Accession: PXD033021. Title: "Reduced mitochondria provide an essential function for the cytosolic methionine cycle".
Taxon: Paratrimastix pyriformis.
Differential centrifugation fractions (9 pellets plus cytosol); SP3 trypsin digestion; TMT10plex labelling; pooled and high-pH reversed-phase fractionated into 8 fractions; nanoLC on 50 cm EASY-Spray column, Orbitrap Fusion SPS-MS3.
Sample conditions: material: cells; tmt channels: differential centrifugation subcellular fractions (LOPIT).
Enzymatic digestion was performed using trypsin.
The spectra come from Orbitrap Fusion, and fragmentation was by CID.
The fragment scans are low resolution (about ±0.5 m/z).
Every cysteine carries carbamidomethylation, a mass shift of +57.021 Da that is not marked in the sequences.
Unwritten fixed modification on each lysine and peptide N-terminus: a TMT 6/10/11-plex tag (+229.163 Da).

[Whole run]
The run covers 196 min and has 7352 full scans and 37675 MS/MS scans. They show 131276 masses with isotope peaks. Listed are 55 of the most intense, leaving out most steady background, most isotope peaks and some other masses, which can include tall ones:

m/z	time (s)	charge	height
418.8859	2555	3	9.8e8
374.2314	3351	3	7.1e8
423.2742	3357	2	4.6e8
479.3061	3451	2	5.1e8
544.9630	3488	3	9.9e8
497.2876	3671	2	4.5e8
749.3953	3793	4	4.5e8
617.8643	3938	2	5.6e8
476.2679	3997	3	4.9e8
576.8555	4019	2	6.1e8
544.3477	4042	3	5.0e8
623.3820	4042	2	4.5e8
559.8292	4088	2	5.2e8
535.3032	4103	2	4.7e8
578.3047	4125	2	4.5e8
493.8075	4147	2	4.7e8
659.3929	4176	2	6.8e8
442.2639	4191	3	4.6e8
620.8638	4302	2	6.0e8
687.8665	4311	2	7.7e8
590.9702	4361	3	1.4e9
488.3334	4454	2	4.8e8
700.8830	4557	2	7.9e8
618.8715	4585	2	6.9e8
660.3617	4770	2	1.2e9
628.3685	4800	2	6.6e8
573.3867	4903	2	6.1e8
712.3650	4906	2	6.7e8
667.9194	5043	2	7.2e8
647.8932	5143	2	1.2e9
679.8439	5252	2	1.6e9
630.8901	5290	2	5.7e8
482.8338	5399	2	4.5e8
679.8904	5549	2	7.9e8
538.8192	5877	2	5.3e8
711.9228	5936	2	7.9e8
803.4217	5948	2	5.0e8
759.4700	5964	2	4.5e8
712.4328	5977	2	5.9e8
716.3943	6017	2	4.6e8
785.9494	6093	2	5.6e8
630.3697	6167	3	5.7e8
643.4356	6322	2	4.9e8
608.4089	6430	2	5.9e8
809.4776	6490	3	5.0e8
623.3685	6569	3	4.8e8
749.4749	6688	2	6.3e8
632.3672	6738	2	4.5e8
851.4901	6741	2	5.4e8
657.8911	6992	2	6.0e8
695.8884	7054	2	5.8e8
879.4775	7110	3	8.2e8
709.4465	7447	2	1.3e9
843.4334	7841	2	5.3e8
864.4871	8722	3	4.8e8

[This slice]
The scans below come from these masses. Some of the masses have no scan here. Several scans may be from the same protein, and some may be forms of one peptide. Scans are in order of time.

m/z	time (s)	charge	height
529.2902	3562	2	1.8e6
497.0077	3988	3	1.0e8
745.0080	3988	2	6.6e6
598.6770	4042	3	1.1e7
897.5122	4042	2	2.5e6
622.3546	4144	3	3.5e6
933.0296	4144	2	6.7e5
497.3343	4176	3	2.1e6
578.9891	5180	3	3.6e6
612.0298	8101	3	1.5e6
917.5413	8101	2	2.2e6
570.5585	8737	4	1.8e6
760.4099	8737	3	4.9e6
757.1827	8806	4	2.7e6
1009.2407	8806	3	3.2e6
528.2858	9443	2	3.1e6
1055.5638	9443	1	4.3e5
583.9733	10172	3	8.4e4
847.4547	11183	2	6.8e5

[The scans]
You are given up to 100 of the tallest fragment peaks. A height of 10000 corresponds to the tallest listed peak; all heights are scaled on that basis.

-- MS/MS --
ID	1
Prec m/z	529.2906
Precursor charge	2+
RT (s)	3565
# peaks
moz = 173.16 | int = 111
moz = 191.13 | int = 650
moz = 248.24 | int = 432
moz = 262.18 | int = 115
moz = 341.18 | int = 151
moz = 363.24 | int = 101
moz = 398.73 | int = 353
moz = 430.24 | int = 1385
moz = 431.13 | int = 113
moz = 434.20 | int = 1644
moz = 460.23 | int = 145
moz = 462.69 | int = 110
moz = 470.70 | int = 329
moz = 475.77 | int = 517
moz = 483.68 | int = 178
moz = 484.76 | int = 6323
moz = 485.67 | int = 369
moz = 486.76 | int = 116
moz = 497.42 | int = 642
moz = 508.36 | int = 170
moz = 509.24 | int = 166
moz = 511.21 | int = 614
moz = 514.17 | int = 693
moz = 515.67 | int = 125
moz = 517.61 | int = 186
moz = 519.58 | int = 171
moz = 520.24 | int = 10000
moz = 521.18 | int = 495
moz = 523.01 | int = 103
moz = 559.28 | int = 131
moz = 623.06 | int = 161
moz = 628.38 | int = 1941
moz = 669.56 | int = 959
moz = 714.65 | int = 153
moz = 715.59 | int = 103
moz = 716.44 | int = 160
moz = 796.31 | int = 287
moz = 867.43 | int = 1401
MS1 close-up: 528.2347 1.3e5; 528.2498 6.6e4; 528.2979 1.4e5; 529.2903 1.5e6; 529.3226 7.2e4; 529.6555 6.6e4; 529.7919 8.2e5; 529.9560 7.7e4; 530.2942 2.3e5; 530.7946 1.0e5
Ions assigned: 191.13 y2 | 262.18 y3 | 430.24 y5 | 628.38 b4 | 796.31 b6 | 867.43 b7 | 520.24 parent-H2O^2 | 431.13 y5+i
Top hit: ETPAPAATA (98%)
Source protein: Nascent polypeptide-associated complex subunit beta (PAPYR_10044, A0ABQ8U6W8)

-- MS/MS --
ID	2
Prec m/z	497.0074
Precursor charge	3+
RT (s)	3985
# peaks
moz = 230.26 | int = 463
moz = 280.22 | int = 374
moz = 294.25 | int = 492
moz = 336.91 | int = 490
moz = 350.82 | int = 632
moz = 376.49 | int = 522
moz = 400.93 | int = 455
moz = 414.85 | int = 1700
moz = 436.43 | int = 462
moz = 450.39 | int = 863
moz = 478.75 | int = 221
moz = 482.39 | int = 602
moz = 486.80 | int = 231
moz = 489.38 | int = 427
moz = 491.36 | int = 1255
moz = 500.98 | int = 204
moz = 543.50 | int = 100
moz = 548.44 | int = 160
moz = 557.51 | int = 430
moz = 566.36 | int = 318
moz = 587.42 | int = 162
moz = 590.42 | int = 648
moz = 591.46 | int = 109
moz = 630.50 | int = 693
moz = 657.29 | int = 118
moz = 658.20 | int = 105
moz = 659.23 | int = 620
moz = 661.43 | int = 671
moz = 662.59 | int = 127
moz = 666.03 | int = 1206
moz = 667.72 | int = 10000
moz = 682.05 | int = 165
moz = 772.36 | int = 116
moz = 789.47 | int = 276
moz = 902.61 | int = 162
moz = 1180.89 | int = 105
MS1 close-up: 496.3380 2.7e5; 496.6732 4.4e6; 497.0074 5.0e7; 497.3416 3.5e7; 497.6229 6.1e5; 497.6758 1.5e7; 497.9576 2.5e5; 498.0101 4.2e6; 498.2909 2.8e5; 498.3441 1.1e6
Ions assigned: 489.38 y2 | 590.42 y3 | 661.43 y4 | 789.47 y5 | 902.61 y6 | 587.42 b1 | 294.25 b1^2 | 350.82 b2^2 | 414.85 b3^2 | 450.39 b4^2 | 500.98 b5^2 | 557.51 b6^2 | 491.36 parent-H2O^3 | 591.46 y3+i | 662.59 y4+i
Top hit: KIQATLK (99%)
Source protein: Nascent polypeptide-associated complex subunit beta (PAPYR_10044, A0ABQ8U6W8)

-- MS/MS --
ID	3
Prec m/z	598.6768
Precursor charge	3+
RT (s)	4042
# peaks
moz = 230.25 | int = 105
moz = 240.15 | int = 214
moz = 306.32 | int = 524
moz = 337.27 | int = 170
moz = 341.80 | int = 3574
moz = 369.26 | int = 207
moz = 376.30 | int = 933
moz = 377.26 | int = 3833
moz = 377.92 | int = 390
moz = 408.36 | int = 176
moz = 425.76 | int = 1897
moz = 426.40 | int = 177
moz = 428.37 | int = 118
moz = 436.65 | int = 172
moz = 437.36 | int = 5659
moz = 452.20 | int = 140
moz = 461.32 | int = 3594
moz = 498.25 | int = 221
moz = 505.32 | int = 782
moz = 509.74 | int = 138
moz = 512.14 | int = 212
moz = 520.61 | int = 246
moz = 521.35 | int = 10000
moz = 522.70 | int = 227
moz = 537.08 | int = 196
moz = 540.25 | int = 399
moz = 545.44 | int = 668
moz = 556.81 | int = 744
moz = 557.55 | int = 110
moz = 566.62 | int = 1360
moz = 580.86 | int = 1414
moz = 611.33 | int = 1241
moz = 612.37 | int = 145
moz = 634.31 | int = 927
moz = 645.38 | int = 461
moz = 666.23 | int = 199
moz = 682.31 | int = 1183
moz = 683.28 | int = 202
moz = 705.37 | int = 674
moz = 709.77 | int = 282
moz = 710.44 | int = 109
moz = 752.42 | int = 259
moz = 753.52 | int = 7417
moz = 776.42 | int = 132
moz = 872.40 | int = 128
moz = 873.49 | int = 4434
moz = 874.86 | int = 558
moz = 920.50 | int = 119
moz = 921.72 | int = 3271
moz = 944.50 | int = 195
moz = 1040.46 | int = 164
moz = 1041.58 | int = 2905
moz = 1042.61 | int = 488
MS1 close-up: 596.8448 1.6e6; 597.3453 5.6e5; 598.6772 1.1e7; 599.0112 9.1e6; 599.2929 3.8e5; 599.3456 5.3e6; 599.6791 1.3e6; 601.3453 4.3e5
Ions assigned: 376.30 y1 | 505.32 y2 | 634.31 y3 | 705.37 y4 | 873.49 y6 | 437.36 y6^2 | 944.50 y7 | 1041.58 y8 | 521.35 y8^2 | 556.81 y9^2 | 540.25 b4 | 611.33 b5 | 682.31 b6 | 341.80 b6^2 | 753.52 b7 | 377.26 b7^2 | 425.76 b8^2 | 921.72 b9 | 461.32 b9^2 | 545.44 b11^2 | 580.86 b12^2 | 645.38 b13^2 | 612.37 b5+i | 683.28 b6+i | 1042.61 y8+i
Top hit: AAPAAAAPAPAAEEK (99%)
Source protein: Nascent polypeptide-associated complex subunit beta (PAPYR_10044, A0ABQ8U6W8)

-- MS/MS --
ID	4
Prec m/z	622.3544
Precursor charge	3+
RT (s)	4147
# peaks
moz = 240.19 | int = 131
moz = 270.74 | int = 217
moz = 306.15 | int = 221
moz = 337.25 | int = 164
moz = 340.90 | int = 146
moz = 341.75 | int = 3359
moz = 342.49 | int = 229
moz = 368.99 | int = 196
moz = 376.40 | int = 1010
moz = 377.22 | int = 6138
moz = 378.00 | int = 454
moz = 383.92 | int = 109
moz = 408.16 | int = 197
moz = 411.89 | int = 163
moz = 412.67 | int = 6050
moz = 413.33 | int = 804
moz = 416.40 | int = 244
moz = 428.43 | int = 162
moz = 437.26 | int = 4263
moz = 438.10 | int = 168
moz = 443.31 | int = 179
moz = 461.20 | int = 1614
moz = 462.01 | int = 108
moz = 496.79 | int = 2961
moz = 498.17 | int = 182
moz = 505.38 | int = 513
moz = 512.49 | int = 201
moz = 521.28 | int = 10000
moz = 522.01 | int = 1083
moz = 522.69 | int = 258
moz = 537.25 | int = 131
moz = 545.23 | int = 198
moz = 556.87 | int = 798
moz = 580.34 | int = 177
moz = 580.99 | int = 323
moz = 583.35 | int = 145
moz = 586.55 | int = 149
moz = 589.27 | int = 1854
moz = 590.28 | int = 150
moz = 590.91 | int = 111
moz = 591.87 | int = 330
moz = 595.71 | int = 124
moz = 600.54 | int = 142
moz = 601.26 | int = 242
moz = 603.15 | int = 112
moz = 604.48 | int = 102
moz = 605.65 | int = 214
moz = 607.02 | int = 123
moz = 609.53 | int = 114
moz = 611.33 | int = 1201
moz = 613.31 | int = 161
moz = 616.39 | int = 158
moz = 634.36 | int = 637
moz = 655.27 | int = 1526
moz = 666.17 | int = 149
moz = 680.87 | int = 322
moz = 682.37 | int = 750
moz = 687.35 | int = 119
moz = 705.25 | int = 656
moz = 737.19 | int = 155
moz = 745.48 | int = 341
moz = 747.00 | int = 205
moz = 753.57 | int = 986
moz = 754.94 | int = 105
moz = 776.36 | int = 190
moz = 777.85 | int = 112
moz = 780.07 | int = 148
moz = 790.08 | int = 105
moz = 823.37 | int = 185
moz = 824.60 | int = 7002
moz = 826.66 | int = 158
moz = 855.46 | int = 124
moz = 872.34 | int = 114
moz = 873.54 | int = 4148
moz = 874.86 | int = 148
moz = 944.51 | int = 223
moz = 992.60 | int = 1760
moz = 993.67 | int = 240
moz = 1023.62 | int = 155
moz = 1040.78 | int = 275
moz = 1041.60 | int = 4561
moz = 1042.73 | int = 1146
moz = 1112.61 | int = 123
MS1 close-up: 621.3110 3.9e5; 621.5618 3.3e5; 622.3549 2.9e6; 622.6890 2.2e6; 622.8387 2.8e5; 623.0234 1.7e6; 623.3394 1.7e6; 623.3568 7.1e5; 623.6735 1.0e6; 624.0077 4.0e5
Compared with scan 3, this peptide measures about 71.03 Da heavier. The peaks in common include scan 3's y3, y4, y6, y6^2, y7, y8, y8^2 and y9^2. Shifted by that mass, divided by the ion's charge: scan 3's b4 to 611.33 (b5 here), b5 to 682.37 (b6 here), b6 to 753.57 (b7 here), b6^2 to 377.22 (b7^2 here), b7 to 824.60 (b8 here).
Ions assigned: 376.40 y1 | 505.38 y2 | 634.36 y3 | 705.25 y4 | 873.54 y6 | 437.26 y6^2 | 944.51 y7 | 1041.60 y8 | 521.28 y8^2 | 556.87 y9^2 | 611.33 b5 | 682.37 b6 | 341.75 b6^2 | 753.57 b7 | 377.22 b7^2 | 824.60 b8 | 412.67 b8^2 | 461.20 b9^2 | 992.60 b10 | 496.79 b10^2 | 580.99 b12^2 | 680.87 b14^2 | 745.48 b15^2 | 993.67 b10+i | 1042.73 y8+i
Top hit: AAAPAAAAPAPAAEEK (99%)
Source protein: Nascent polypeptide-associated complex subunit beta (PAPYR_10044, A0ABQ8U6W8)

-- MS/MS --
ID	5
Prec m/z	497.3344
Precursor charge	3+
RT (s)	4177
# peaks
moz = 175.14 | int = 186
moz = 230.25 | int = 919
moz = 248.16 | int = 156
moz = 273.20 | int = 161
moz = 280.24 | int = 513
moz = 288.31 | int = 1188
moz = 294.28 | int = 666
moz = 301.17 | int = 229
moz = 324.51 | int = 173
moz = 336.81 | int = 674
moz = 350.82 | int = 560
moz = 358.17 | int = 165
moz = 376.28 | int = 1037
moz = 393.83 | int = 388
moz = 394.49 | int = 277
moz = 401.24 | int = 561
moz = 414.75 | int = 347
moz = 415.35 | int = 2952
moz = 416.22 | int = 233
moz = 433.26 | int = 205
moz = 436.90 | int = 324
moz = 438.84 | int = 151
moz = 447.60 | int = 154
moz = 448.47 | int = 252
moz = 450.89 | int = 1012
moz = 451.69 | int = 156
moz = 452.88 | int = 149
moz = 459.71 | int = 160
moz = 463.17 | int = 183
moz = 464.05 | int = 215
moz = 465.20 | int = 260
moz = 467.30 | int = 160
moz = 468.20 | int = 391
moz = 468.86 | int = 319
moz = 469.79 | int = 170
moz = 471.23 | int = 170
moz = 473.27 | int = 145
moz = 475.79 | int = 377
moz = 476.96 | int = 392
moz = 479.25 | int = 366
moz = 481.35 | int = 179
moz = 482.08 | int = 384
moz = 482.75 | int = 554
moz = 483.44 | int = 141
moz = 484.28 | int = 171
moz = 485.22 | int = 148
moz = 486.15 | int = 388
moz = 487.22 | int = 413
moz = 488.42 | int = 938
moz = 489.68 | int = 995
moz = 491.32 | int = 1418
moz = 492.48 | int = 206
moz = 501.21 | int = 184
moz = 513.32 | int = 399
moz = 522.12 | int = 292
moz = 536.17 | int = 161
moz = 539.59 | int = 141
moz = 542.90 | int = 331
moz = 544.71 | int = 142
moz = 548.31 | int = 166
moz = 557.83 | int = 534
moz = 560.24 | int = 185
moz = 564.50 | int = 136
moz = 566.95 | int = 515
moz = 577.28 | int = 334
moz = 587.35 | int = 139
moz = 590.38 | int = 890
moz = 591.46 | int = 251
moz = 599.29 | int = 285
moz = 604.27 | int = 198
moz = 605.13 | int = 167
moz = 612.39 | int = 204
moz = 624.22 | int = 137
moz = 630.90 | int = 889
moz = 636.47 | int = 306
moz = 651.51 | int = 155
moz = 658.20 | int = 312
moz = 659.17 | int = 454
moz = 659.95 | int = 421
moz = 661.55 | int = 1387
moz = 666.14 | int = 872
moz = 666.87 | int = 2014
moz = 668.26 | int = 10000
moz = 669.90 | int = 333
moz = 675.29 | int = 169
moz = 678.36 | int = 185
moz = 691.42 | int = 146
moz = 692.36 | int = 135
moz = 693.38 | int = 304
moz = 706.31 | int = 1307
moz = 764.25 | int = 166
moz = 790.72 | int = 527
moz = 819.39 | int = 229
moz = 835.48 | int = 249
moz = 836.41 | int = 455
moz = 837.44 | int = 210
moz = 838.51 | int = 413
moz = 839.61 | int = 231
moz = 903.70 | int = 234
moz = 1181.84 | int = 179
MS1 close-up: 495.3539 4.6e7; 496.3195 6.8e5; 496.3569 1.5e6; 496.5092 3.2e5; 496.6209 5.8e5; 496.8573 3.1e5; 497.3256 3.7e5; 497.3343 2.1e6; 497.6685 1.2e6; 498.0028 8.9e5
Compared with scan 2, the neutral mass is about 0.98 Da heavier. Shared peaks include that scan's b3^2, b4^2, y2, y3 and y4.
Ions assigned: 376.28 y1 | 489.68 y2 | 590.38 y3 | 661.55 y4 | 790.72 y5 | 903.70 y6 | 415.35 b3^2 | 450.89 b4^2 | 491.32 parent-H2O^3 | 591.46 y3+i
Top hit: KIQ(deam)ATLK (98%)
Source protein: Nascent polypeptide-associated complex subunit beta (PAPYR_10044, A0ABQ8U6W8)

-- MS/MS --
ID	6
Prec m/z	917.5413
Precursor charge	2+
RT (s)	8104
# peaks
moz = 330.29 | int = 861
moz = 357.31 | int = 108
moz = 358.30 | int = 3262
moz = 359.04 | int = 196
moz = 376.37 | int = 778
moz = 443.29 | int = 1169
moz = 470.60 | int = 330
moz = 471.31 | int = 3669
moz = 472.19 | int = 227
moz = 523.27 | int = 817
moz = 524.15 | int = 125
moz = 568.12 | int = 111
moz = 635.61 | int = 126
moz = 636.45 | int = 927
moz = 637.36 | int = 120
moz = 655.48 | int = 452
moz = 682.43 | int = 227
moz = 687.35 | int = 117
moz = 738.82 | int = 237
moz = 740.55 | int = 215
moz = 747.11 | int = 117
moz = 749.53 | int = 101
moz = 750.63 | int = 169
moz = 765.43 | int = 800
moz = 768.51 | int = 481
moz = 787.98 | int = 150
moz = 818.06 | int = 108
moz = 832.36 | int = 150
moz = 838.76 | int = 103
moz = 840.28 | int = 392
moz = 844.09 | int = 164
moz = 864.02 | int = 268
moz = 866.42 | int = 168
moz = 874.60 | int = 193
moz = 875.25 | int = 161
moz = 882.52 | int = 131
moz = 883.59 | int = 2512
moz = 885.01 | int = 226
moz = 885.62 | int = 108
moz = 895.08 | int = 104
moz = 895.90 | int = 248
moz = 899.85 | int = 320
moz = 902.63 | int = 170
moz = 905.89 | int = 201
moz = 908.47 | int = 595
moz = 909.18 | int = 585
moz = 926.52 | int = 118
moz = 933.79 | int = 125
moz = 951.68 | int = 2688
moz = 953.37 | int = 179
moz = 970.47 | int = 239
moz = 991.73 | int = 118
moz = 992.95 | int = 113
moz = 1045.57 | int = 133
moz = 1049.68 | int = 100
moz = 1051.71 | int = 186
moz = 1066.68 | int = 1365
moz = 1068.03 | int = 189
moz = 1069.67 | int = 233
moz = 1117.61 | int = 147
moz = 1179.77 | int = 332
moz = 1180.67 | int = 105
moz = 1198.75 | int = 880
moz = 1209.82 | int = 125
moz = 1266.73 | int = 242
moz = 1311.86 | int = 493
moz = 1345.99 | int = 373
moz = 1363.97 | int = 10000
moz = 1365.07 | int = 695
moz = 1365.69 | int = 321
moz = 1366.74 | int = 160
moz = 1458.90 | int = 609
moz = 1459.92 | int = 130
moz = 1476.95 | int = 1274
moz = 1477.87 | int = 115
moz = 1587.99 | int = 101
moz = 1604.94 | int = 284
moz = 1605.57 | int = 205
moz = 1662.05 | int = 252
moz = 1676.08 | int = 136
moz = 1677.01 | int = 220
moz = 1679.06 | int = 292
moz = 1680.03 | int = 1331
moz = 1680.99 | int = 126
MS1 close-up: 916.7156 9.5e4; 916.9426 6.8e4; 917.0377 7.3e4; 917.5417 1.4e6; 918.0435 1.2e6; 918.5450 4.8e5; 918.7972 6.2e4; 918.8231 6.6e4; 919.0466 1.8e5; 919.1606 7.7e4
Ions assigned: 376.37 y1 | 523.27 y2 | 636.45 y3 | 765.43 y4 | 951.68 y6 | 1066.68 y7 | 1179.77 y8 | 1266.73 y9 | 1363.97 y10 | 682.43 y10^2 | 1476.95 y11 | 358.30 b1 | 471.31 b2 | 655.48 b4 | 768.51 b5 | 883.59 b6 | 970.47 b7 | 1069.67 b8 | 1198.75 b9 | 1311.86 b10 | 330.29 a1 | 443.29 a2 | 740.55 a5 | 472.19 b2+i | 524.15 y2+i | 637.36 y3+i | 1365.07 y10+i | 1477.87 y11+i
Top hit: QIPSIDSVELFK (99%)
Source protein: Nascent polypeptide-associated complex subunit beta (PAPYR_10044, A0ABQ8U6W8)

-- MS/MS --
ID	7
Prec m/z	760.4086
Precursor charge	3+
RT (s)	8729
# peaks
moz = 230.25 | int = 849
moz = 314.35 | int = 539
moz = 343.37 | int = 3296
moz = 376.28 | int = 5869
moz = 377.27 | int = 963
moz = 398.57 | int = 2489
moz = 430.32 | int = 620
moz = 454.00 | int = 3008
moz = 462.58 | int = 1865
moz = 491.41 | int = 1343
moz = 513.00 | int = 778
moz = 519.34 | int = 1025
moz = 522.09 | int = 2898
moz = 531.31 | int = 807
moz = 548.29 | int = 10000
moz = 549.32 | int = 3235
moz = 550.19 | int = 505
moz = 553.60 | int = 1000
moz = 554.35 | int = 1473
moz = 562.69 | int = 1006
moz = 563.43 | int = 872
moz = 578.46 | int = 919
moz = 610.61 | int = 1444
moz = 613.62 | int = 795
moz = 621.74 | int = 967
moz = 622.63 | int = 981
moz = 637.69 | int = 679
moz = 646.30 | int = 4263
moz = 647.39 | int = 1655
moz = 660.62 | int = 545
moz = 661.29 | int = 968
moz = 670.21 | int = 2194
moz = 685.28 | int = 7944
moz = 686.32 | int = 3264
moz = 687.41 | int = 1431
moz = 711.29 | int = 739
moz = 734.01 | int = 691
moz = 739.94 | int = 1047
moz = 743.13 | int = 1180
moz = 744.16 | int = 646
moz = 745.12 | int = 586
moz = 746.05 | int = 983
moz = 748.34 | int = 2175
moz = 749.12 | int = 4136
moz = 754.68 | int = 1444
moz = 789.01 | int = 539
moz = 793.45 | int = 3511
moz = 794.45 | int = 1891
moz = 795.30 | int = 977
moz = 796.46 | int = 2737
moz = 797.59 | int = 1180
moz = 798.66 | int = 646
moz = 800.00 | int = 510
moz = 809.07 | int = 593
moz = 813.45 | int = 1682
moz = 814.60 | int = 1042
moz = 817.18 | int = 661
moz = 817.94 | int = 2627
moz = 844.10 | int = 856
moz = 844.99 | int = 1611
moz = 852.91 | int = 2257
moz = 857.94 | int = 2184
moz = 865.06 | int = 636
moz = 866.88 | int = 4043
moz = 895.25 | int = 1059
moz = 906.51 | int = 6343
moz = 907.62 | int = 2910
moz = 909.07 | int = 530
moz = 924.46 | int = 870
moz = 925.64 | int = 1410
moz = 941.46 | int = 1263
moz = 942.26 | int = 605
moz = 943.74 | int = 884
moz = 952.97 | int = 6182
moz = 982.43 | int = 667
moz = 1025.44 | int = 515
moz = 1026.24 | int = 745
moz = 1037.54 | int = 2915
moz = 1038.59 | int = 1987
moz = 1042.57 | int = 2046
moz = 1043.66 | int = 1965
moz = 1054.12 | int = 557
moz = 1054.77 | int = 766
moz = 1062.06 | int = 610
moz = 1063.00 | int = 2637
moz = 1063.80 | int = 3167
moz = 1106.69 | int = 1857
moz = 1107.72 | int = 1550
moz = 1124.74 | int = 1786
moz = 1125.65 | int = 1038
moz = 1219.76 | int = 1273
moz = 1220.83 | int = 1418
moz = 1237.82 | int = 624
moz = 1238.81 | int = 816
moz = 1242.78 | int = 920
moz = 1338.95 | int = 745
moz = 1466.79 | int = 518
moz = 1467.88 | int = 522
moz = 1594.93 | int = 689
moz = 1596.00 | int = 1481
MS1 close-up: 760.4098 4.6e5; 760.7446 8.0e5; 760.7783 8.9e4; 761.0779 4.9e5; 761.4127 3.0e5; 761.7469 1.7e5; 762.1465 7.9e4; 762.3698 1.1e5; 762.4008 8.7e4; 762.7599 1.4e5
Ions assigned: 376.28 y1 | 491.41 y2 | 548.29 y3 | 685.28 y4 | 343.37 y4^2 | 813.45 y5 | 941.46 y6 | 1042.57 y7 | 578.46 y8^2 | 1242.78 y9 | 621.74 y9^2 | 925.64 y14^2 | 430.32 b2 | 531.31 b3 | 646.30 b4 | 793.45 b5 | 906.51 b6 | 454.00 b6^2 | 1037.54 b7 | 562.69 b8^2 | 1237.82 b9 | 1466.79 b11 | 734.01 b11^2 | 1594.93 b12 | 866.88 b13^2 | 895.25 b14^2 | 952.97 b15^2 | 924.46 y6-NH3 | 1025.44 y7-NH3 | 789.01 b12-H2O^2 | 857.94 b13-NH3^2 or b13-H2O^2 | 754.68 parent-H2O^3 | 377.27 y1+i | 549.32 y3+i | 647.39 b4+i | 686.32 y4+i | 794.45 b5+i | 814.60 y5+i | 907.62 b6+i | 942.26 y6+i | 1038.59 b7+i | 1467.88 b11+i
Top hit: SLTDFLMSLTQQHGDK (99%)
Source protein: Nascent polypeptide-associated complex subunit beta (PAPYR_10044, A0ABQ8U6W8)

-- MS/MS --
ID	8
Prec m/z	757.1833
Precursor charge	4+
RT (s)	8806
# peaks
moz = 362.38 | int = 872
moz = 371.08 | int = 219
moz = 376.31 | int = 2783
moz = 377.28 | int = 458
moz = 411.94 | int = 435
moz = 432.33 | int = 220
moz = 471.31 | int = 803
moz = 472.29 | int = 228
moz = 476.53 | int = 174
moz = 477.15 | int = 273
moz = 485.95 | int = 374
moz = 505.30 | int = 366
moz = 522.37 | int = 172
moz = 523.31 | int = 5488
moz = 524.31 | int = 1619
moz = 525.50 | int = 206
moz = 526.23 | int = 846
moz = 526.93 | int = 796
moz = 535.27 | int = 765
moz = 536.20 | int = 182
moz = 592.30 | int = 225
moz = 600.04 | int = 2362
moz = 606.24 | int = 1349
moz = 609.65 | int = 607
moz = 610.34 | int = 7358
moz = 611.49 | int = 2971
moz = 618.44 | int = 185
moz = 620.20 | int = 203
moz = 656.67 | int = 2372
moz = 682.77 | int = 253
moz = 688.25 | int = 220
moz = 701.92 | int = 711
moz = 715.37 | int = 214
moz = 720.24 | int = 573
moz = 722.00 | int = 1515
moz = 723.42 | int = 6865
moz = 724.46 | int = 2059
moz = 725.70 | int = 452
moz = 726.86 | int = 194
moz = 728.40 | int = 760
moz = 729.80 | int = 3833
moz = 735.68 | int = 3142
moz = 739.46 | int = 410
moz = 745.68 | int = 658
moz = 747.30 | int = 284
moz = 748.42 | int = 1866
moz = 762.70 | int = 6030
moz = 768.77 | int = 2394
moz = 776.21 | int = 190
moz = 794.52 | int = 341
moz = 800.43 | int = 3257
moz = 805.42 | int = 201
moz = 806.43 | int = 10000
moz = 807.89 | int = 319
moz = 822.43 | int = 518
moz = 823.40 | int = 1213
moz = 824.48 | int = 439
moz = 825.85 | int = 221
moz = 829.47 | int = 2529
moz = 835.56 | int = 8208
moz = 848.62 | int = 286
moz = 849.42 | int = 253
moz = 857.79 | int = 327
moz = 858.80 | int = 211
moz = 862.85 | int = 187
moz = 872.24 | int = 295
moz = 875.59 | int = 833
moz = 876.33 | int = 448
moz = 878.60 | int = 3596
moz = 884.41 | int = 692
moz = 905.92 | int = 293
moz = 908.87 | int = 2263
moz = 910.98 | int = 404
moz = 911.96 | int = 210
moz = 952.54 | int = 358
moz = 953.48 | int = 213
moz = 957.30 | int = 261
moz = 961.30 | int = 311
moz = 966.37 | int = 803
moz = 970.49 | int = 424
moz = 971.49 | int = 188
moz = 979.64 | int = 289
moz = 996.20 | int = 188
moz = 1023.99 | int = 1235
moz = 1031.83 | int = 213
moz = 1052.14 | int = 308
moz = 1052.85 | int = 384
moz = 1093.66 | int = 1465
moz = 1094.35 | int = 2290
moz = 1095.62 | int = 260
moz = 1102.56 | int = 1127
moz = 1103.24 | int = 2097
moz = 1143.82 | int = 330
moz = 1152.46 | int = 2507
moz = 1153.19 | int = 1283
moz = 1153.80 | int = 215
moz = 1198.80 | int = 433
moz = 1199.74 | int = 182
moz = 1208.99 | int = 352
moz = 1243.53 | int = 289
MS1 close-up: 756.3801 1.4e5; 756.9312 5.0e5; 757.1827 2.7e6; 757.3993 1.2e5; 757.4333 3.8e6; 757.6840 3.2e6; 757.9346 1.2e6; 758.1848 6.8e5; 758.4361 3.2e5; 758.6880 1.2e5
Against scan 6, this peptide measures about 1191.64 Da heavier. Shared peaks include that scan's b2, b7, y1 and y2.
Ions assigned: 376.31 y1 | 523.31 y2 | 610.34 y3 | 723.42 y4 | 362.38 y4^2 | 822.43 y5 | 1095.62 y8 | 471.31 b2 | 970.49 b7 | 600.04 b9^2 | 656.67 b10^2 | 729.80 b11^2 | 908.87 b12^2 | 966.37 b13^2 | 1023.99 b14^2 | 1052.14 b15^2 | 1102.56 b16^2 | 1152.46 b17^2 | 505.30 y2-H2O | 592.30 y3-H2O | 952.54 b7-H2O | 1093.66 b16-H2O^2 | 377.28 y1+i | 472.29 b2+i | 524.31 y2+i | 611.49 y3+i | 724.46 y4+i | 971.49 b7+i
Top hit: QIPSIDSVELFKDDGTVISFK (99%)
Source protein: Nascent polypeptide-associated complex subunit beta (PAPYR_10044, A0ABQ8U6W8)

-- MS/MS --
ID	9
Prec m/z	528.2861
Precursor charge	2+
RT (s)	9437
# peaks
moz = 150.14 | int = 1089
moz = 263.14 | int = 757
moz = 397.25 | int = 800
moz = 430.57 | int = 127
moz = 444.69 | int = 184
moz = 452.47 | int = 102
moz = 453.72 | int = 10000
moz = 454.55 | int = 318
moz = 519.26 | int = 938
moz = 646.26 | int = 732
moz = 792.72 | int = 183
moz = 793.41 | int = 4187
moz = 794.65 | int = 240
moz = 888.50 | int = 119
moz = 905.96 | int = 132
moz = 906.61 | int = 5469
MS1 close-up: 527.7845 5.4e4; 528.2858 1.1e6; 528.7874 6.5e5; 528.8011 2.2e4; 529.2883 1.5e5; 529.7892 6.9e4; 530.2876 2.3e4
Compared with scan 7, this peptide measures about 1223.65 Da lighter. Recurring here: scan 7's b4, b5 and b6.
Ions assigned: 150.14 y1 | 263.14 y2 | 646.26 b4 | 793.41 b5 | 906.61 b6 | 888.50 b6-H2O | 519.26 parent-H2O^2
Top hit: SLTDFLM (99%)
Source protein: Nascent polypeptide-associated complex subunit beta (PAPYR_10044, A0ABQ8U6W8)

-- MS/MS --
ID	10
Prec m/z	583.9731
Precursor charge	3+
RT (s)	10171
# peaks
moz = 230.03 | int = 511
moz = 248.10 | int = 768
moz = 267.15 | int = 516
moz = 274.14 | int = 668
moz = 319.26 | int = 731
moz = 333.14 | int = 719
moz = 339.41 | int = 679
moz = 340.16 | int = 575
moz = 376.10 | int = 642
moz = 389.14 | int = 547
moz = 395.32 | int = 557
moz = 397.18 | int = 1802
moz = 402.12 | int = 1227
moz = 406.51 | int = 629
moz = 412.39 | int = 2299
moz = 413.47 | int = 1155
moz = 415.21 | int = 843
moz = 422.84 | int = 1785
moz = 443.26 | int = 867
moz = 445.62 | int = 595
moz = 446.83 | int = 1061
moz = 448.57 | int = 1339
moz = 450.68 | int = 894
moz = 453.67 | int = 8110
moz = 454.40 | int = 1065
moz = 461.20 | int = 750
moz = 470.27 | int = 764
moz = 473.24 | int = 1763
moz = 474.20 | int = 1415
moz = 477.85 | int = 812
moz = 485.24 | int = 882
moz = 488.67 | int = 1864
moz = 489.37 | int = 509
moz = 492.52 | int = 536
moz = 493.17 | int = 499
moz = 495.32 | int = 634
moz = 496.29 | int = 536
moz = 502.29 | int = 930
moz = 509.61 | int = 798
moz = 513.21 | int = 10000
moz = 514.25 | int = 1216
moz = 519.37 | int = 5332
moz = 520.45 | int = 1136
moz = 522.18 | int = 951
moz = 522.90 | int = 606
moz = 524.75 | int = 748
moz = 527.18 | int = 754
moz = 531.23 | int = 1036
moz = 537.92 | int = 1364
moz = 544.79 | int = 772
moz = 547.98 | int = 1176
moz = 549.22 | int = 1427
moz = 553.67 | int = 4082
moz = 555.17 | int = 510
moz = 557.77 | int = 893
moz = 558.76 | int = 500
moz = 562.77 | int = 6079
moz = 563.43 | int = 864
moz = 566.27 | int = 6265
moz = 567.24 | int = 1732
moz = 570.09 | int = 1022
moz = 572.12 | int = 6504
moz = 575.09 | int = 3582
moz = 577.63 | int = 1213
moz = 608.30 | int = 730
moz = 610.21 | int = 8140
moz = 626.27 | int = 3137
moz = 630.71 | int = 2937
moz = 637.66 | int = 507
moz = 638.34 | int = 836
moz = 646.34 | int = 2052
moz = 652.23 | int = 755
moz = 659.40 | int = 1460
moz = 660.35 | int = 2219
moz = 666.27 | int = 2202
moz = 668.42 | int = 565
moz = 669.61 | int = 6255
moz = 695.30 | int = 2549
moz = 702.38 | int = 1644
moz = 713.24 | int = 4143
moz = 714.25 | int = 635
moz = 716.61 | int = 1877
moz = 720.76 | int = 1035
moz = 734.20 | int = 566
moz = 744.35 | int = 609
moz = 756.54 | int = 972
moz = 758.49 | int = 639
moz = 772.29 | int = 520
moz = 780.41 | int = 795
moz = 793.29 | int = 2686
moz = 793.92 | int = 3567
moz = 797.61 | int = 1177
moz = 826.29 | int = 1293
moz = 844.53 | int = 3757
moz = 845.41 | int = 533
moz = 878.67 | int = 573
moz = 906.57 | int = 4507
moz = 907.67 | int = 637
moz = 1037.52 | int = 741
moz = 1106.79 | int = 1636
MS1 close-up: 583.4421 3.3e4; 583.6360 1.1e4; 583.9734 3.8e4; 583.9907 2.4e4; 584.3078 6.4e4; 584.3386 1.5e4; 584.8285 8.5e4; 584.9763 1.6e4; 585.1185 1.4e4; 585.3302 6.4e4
Relative to scan 7, this peptide measures about 529.31 Da lighter. The peaks in common include that scan's b3, b4, b5, b6, b6^2, b7 and b8^2. Shifted by that mass: scan 7's y7 to 513.21 (y4 here), y9 to 713.24 (y6 here).
Ions assigned: 513.21 y4 | 626.27 y5 | 713.24 y6 | 844.53 y7 | 422.84 y7^2 | 610.21 y10^2 | 531.23 b3 | 646.34 b4 | 793.29 b5 | 906.57 b6 | 453.67 b6^2 | 1037.52 b7 | 519.37 b7^2 | 562.77 b8^2 | 669.61 b10^2 | 608.30 y5-H2O | 412.39 y3 or b2-H2O | 514.25 y4+i | 714.25 y6+i | 845.41 y7+i | 907.67 b6+i
Top hit: SLTDFLMSLTQQH (99%)
Source protein: Nascent polypeptide-associated complex subunit beta (PAPYR_10044, A0ABQ8U6W8)

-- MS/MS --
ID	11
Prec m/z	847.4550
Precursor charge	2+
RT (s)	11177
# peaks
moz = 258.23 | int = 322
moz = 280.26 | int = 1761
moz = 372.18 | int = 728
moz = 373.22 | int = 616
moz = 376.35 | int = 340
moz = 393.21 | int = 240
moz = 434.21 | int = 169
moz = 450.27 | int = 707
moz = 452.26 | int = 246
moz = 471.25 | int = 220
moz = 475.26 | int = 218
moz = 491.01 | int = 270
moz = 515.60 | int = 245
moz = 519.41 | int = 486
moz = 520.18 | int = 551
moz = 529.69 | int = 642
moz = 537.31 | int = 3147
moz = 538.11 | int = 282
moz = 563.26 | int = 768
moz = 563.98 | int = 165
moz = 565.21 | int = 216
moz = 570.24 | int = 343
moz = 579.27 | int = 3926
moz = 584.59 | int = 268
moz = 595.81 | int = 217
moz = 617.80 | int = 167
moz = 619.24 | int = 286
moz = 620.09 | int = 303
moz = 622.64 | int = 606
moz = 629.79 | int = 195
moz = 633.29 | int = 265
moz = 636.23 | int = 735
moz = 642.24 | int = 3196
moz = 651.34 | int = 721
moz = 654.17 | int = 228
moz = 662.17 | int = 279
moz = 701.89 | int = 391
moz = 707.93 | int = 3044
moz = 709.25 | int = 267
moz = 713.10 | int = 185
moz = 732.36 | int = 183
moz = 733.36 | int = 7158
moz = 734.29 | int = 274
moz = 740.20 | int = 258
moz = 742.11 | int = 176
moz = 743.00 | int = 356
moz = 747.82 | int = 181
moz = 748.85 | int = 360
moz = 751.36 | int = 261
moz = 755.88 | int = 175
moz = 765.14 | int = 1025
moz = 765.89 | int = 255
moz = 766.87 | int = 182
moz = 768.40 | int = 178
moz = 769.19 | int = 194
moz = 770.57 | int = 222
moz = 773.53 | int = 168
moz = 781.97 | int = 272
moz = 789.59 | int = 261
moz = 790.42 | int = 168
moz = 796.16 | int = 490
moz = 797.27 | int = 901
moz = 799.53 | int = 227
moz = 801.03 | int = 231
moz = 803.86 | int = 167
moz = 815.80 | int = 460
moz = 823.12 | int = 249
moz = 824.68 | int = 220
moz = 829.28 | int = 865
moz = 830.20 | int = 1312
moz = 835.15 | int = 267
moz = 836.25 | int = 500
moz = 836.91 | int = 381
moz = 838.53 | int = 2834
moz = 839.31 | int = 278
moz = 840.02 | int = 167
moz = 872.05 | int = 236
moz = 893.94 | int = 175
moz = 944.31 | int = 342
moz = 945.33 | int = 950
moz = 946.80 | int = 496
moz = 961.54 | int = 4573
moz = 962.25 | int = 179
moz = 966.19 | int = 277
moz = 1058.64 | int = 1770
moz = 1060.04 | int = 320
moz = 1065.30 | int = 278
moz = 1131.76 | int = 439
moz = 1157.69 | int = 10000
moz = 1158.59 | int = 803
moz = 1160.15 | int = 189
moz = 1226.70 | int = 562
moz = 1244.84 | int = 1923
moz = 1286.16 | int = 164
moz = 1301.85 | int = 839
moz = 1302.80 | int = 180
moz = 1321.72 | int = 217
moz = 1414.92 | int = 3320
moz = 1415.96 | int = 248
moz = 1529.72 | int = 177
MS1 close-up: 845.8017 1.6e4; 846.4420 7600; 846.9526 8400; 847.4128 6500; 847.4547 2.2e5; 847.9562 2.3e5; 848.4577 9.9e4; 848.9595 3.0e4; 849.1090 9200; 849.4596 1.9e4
Ions assigned: 280.26 y2 | 393.21 y3 | 450.27 y4 | 537.31 y5 | 636.23 y6 | 961.54 y9 | 1131.76 y11 | 563.26 b3 | 733.36 b5 | 830.20 b6 | 945.33 b7 | 1058.64 b8 | 1157.69 b9 | 1244.84 b10 | 1301.85 b11 | 1414.92 b12 | 520.18 y5-NH3 | 1226.70 b10-H2O | 838.53 parent-H2O^2 | 538.11 y5+i | 734.29 b5+i | 1158.59 b9+i | 1302.80 b11+i | 1415.96 b12+i
Top hit: GFEGLPDLVSGLNF (99%)
Source protein: Nascent polypeptide-associated complex subunit beta (PAPYR_10044, A0ABQ8U6W8)

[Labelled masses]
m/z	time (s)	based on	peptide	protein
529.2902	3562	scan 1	ETPAPAATA	Nascent polypeptide-associated complex subunit beta (A0ABQ8U6W8)
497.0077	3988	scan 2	KIQATLK	Nascent polypeptide-associated complex subunit beta (A0ABQ8U6W8)
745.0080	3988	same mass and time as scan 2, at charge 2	KIQATLK	Nascent polypeptide-associated complex subunit beta (A0ABQ8U6W8)
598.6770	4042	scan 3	AAPAAAAPAPAAEEK	Nascent polypeptide-associated complex subunit beta (A0ABQ8U6W8)
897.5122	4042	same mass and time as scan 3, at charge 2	AAPAAAAPAPAAEEK	Nascent polypeptide-associated complex subunit beta (A0ABQ8U6W8)
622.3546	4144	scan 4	AAAPAAAAPAPAAEEK	Nascent polypeptide-associated complex subunit beta (A0ABQ8U6W8)
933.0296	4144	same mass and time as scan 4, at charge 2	AAAPAAAAPAPAAEEK	Nascent polypeptide-associated complex subunit beta (A0ABQ8U6W8)
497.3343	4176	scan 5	KIQ(deam)ATLK	Nascent polypeptide-associated complex subunit beta (A0ABQ8U6W8)
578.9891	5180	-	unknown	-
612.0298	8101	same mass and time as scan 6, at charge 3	QIPSIDSVELFK	Nascent polypeptide-associated complex subunit beta (A0ABQ8U6W8)
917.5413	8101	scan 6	QIPSIDSVELFK	Nascent polypeptide-associated complex subunit beta (A0ABQ8U6W8)
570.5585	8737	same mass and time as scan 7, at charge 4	SLTDFLMSLTQQHGDK	Nascent polypeptide-associated complex subunit beta (A0ABQ8U6W8)
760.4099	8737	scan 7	SLTDFLMSLTQQHGDK	Nascent polypeptide-associated complex subunit beta (A0ABQ8U6W8)
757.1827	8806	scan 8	QIPSIDSVELFKDDGTVISFK	Nascent polypeptide-associated complex subunit beta (A0ABQ8U6W8)
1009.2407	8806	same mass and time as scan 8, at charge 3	QIPSIDSVELFKDDGTVISFK	Nascent polypeptide-associated complex subunit beta (A0ABQ8U6W8)
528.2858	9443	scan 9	SLTDFLM	Nascent polypeptide-associated complex subunit beta (A0ABQ8U6W8)
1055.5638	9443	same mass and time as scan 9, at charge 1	SLTDFLM	Nascent polypeptide-associated complex subunit beta (A0ABQ8U6W8)
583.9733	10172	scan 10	SLTDFLMSLTQQH	Nascent polypeptide-associated complex subunit beta (A0ABQ8U6W8)
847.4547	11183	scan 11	GFEGLPDLVSGLNF	Nascent polypeptide-associated complex subunit beta (A0ABQ8U6W8)

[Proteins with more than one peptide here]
- Scans 1, 2, 3, 4, 5, 6, 7, 8, 9, 10 and 11: 10 peptides of Nascent polypeptide-associated complex subunit beta (PAPYR_10044, A0ABQ8U6W8). These scans cover residues 44-50, 56-76, 99-114, 116-129, 139-154 and 156-164 of its 164 residues.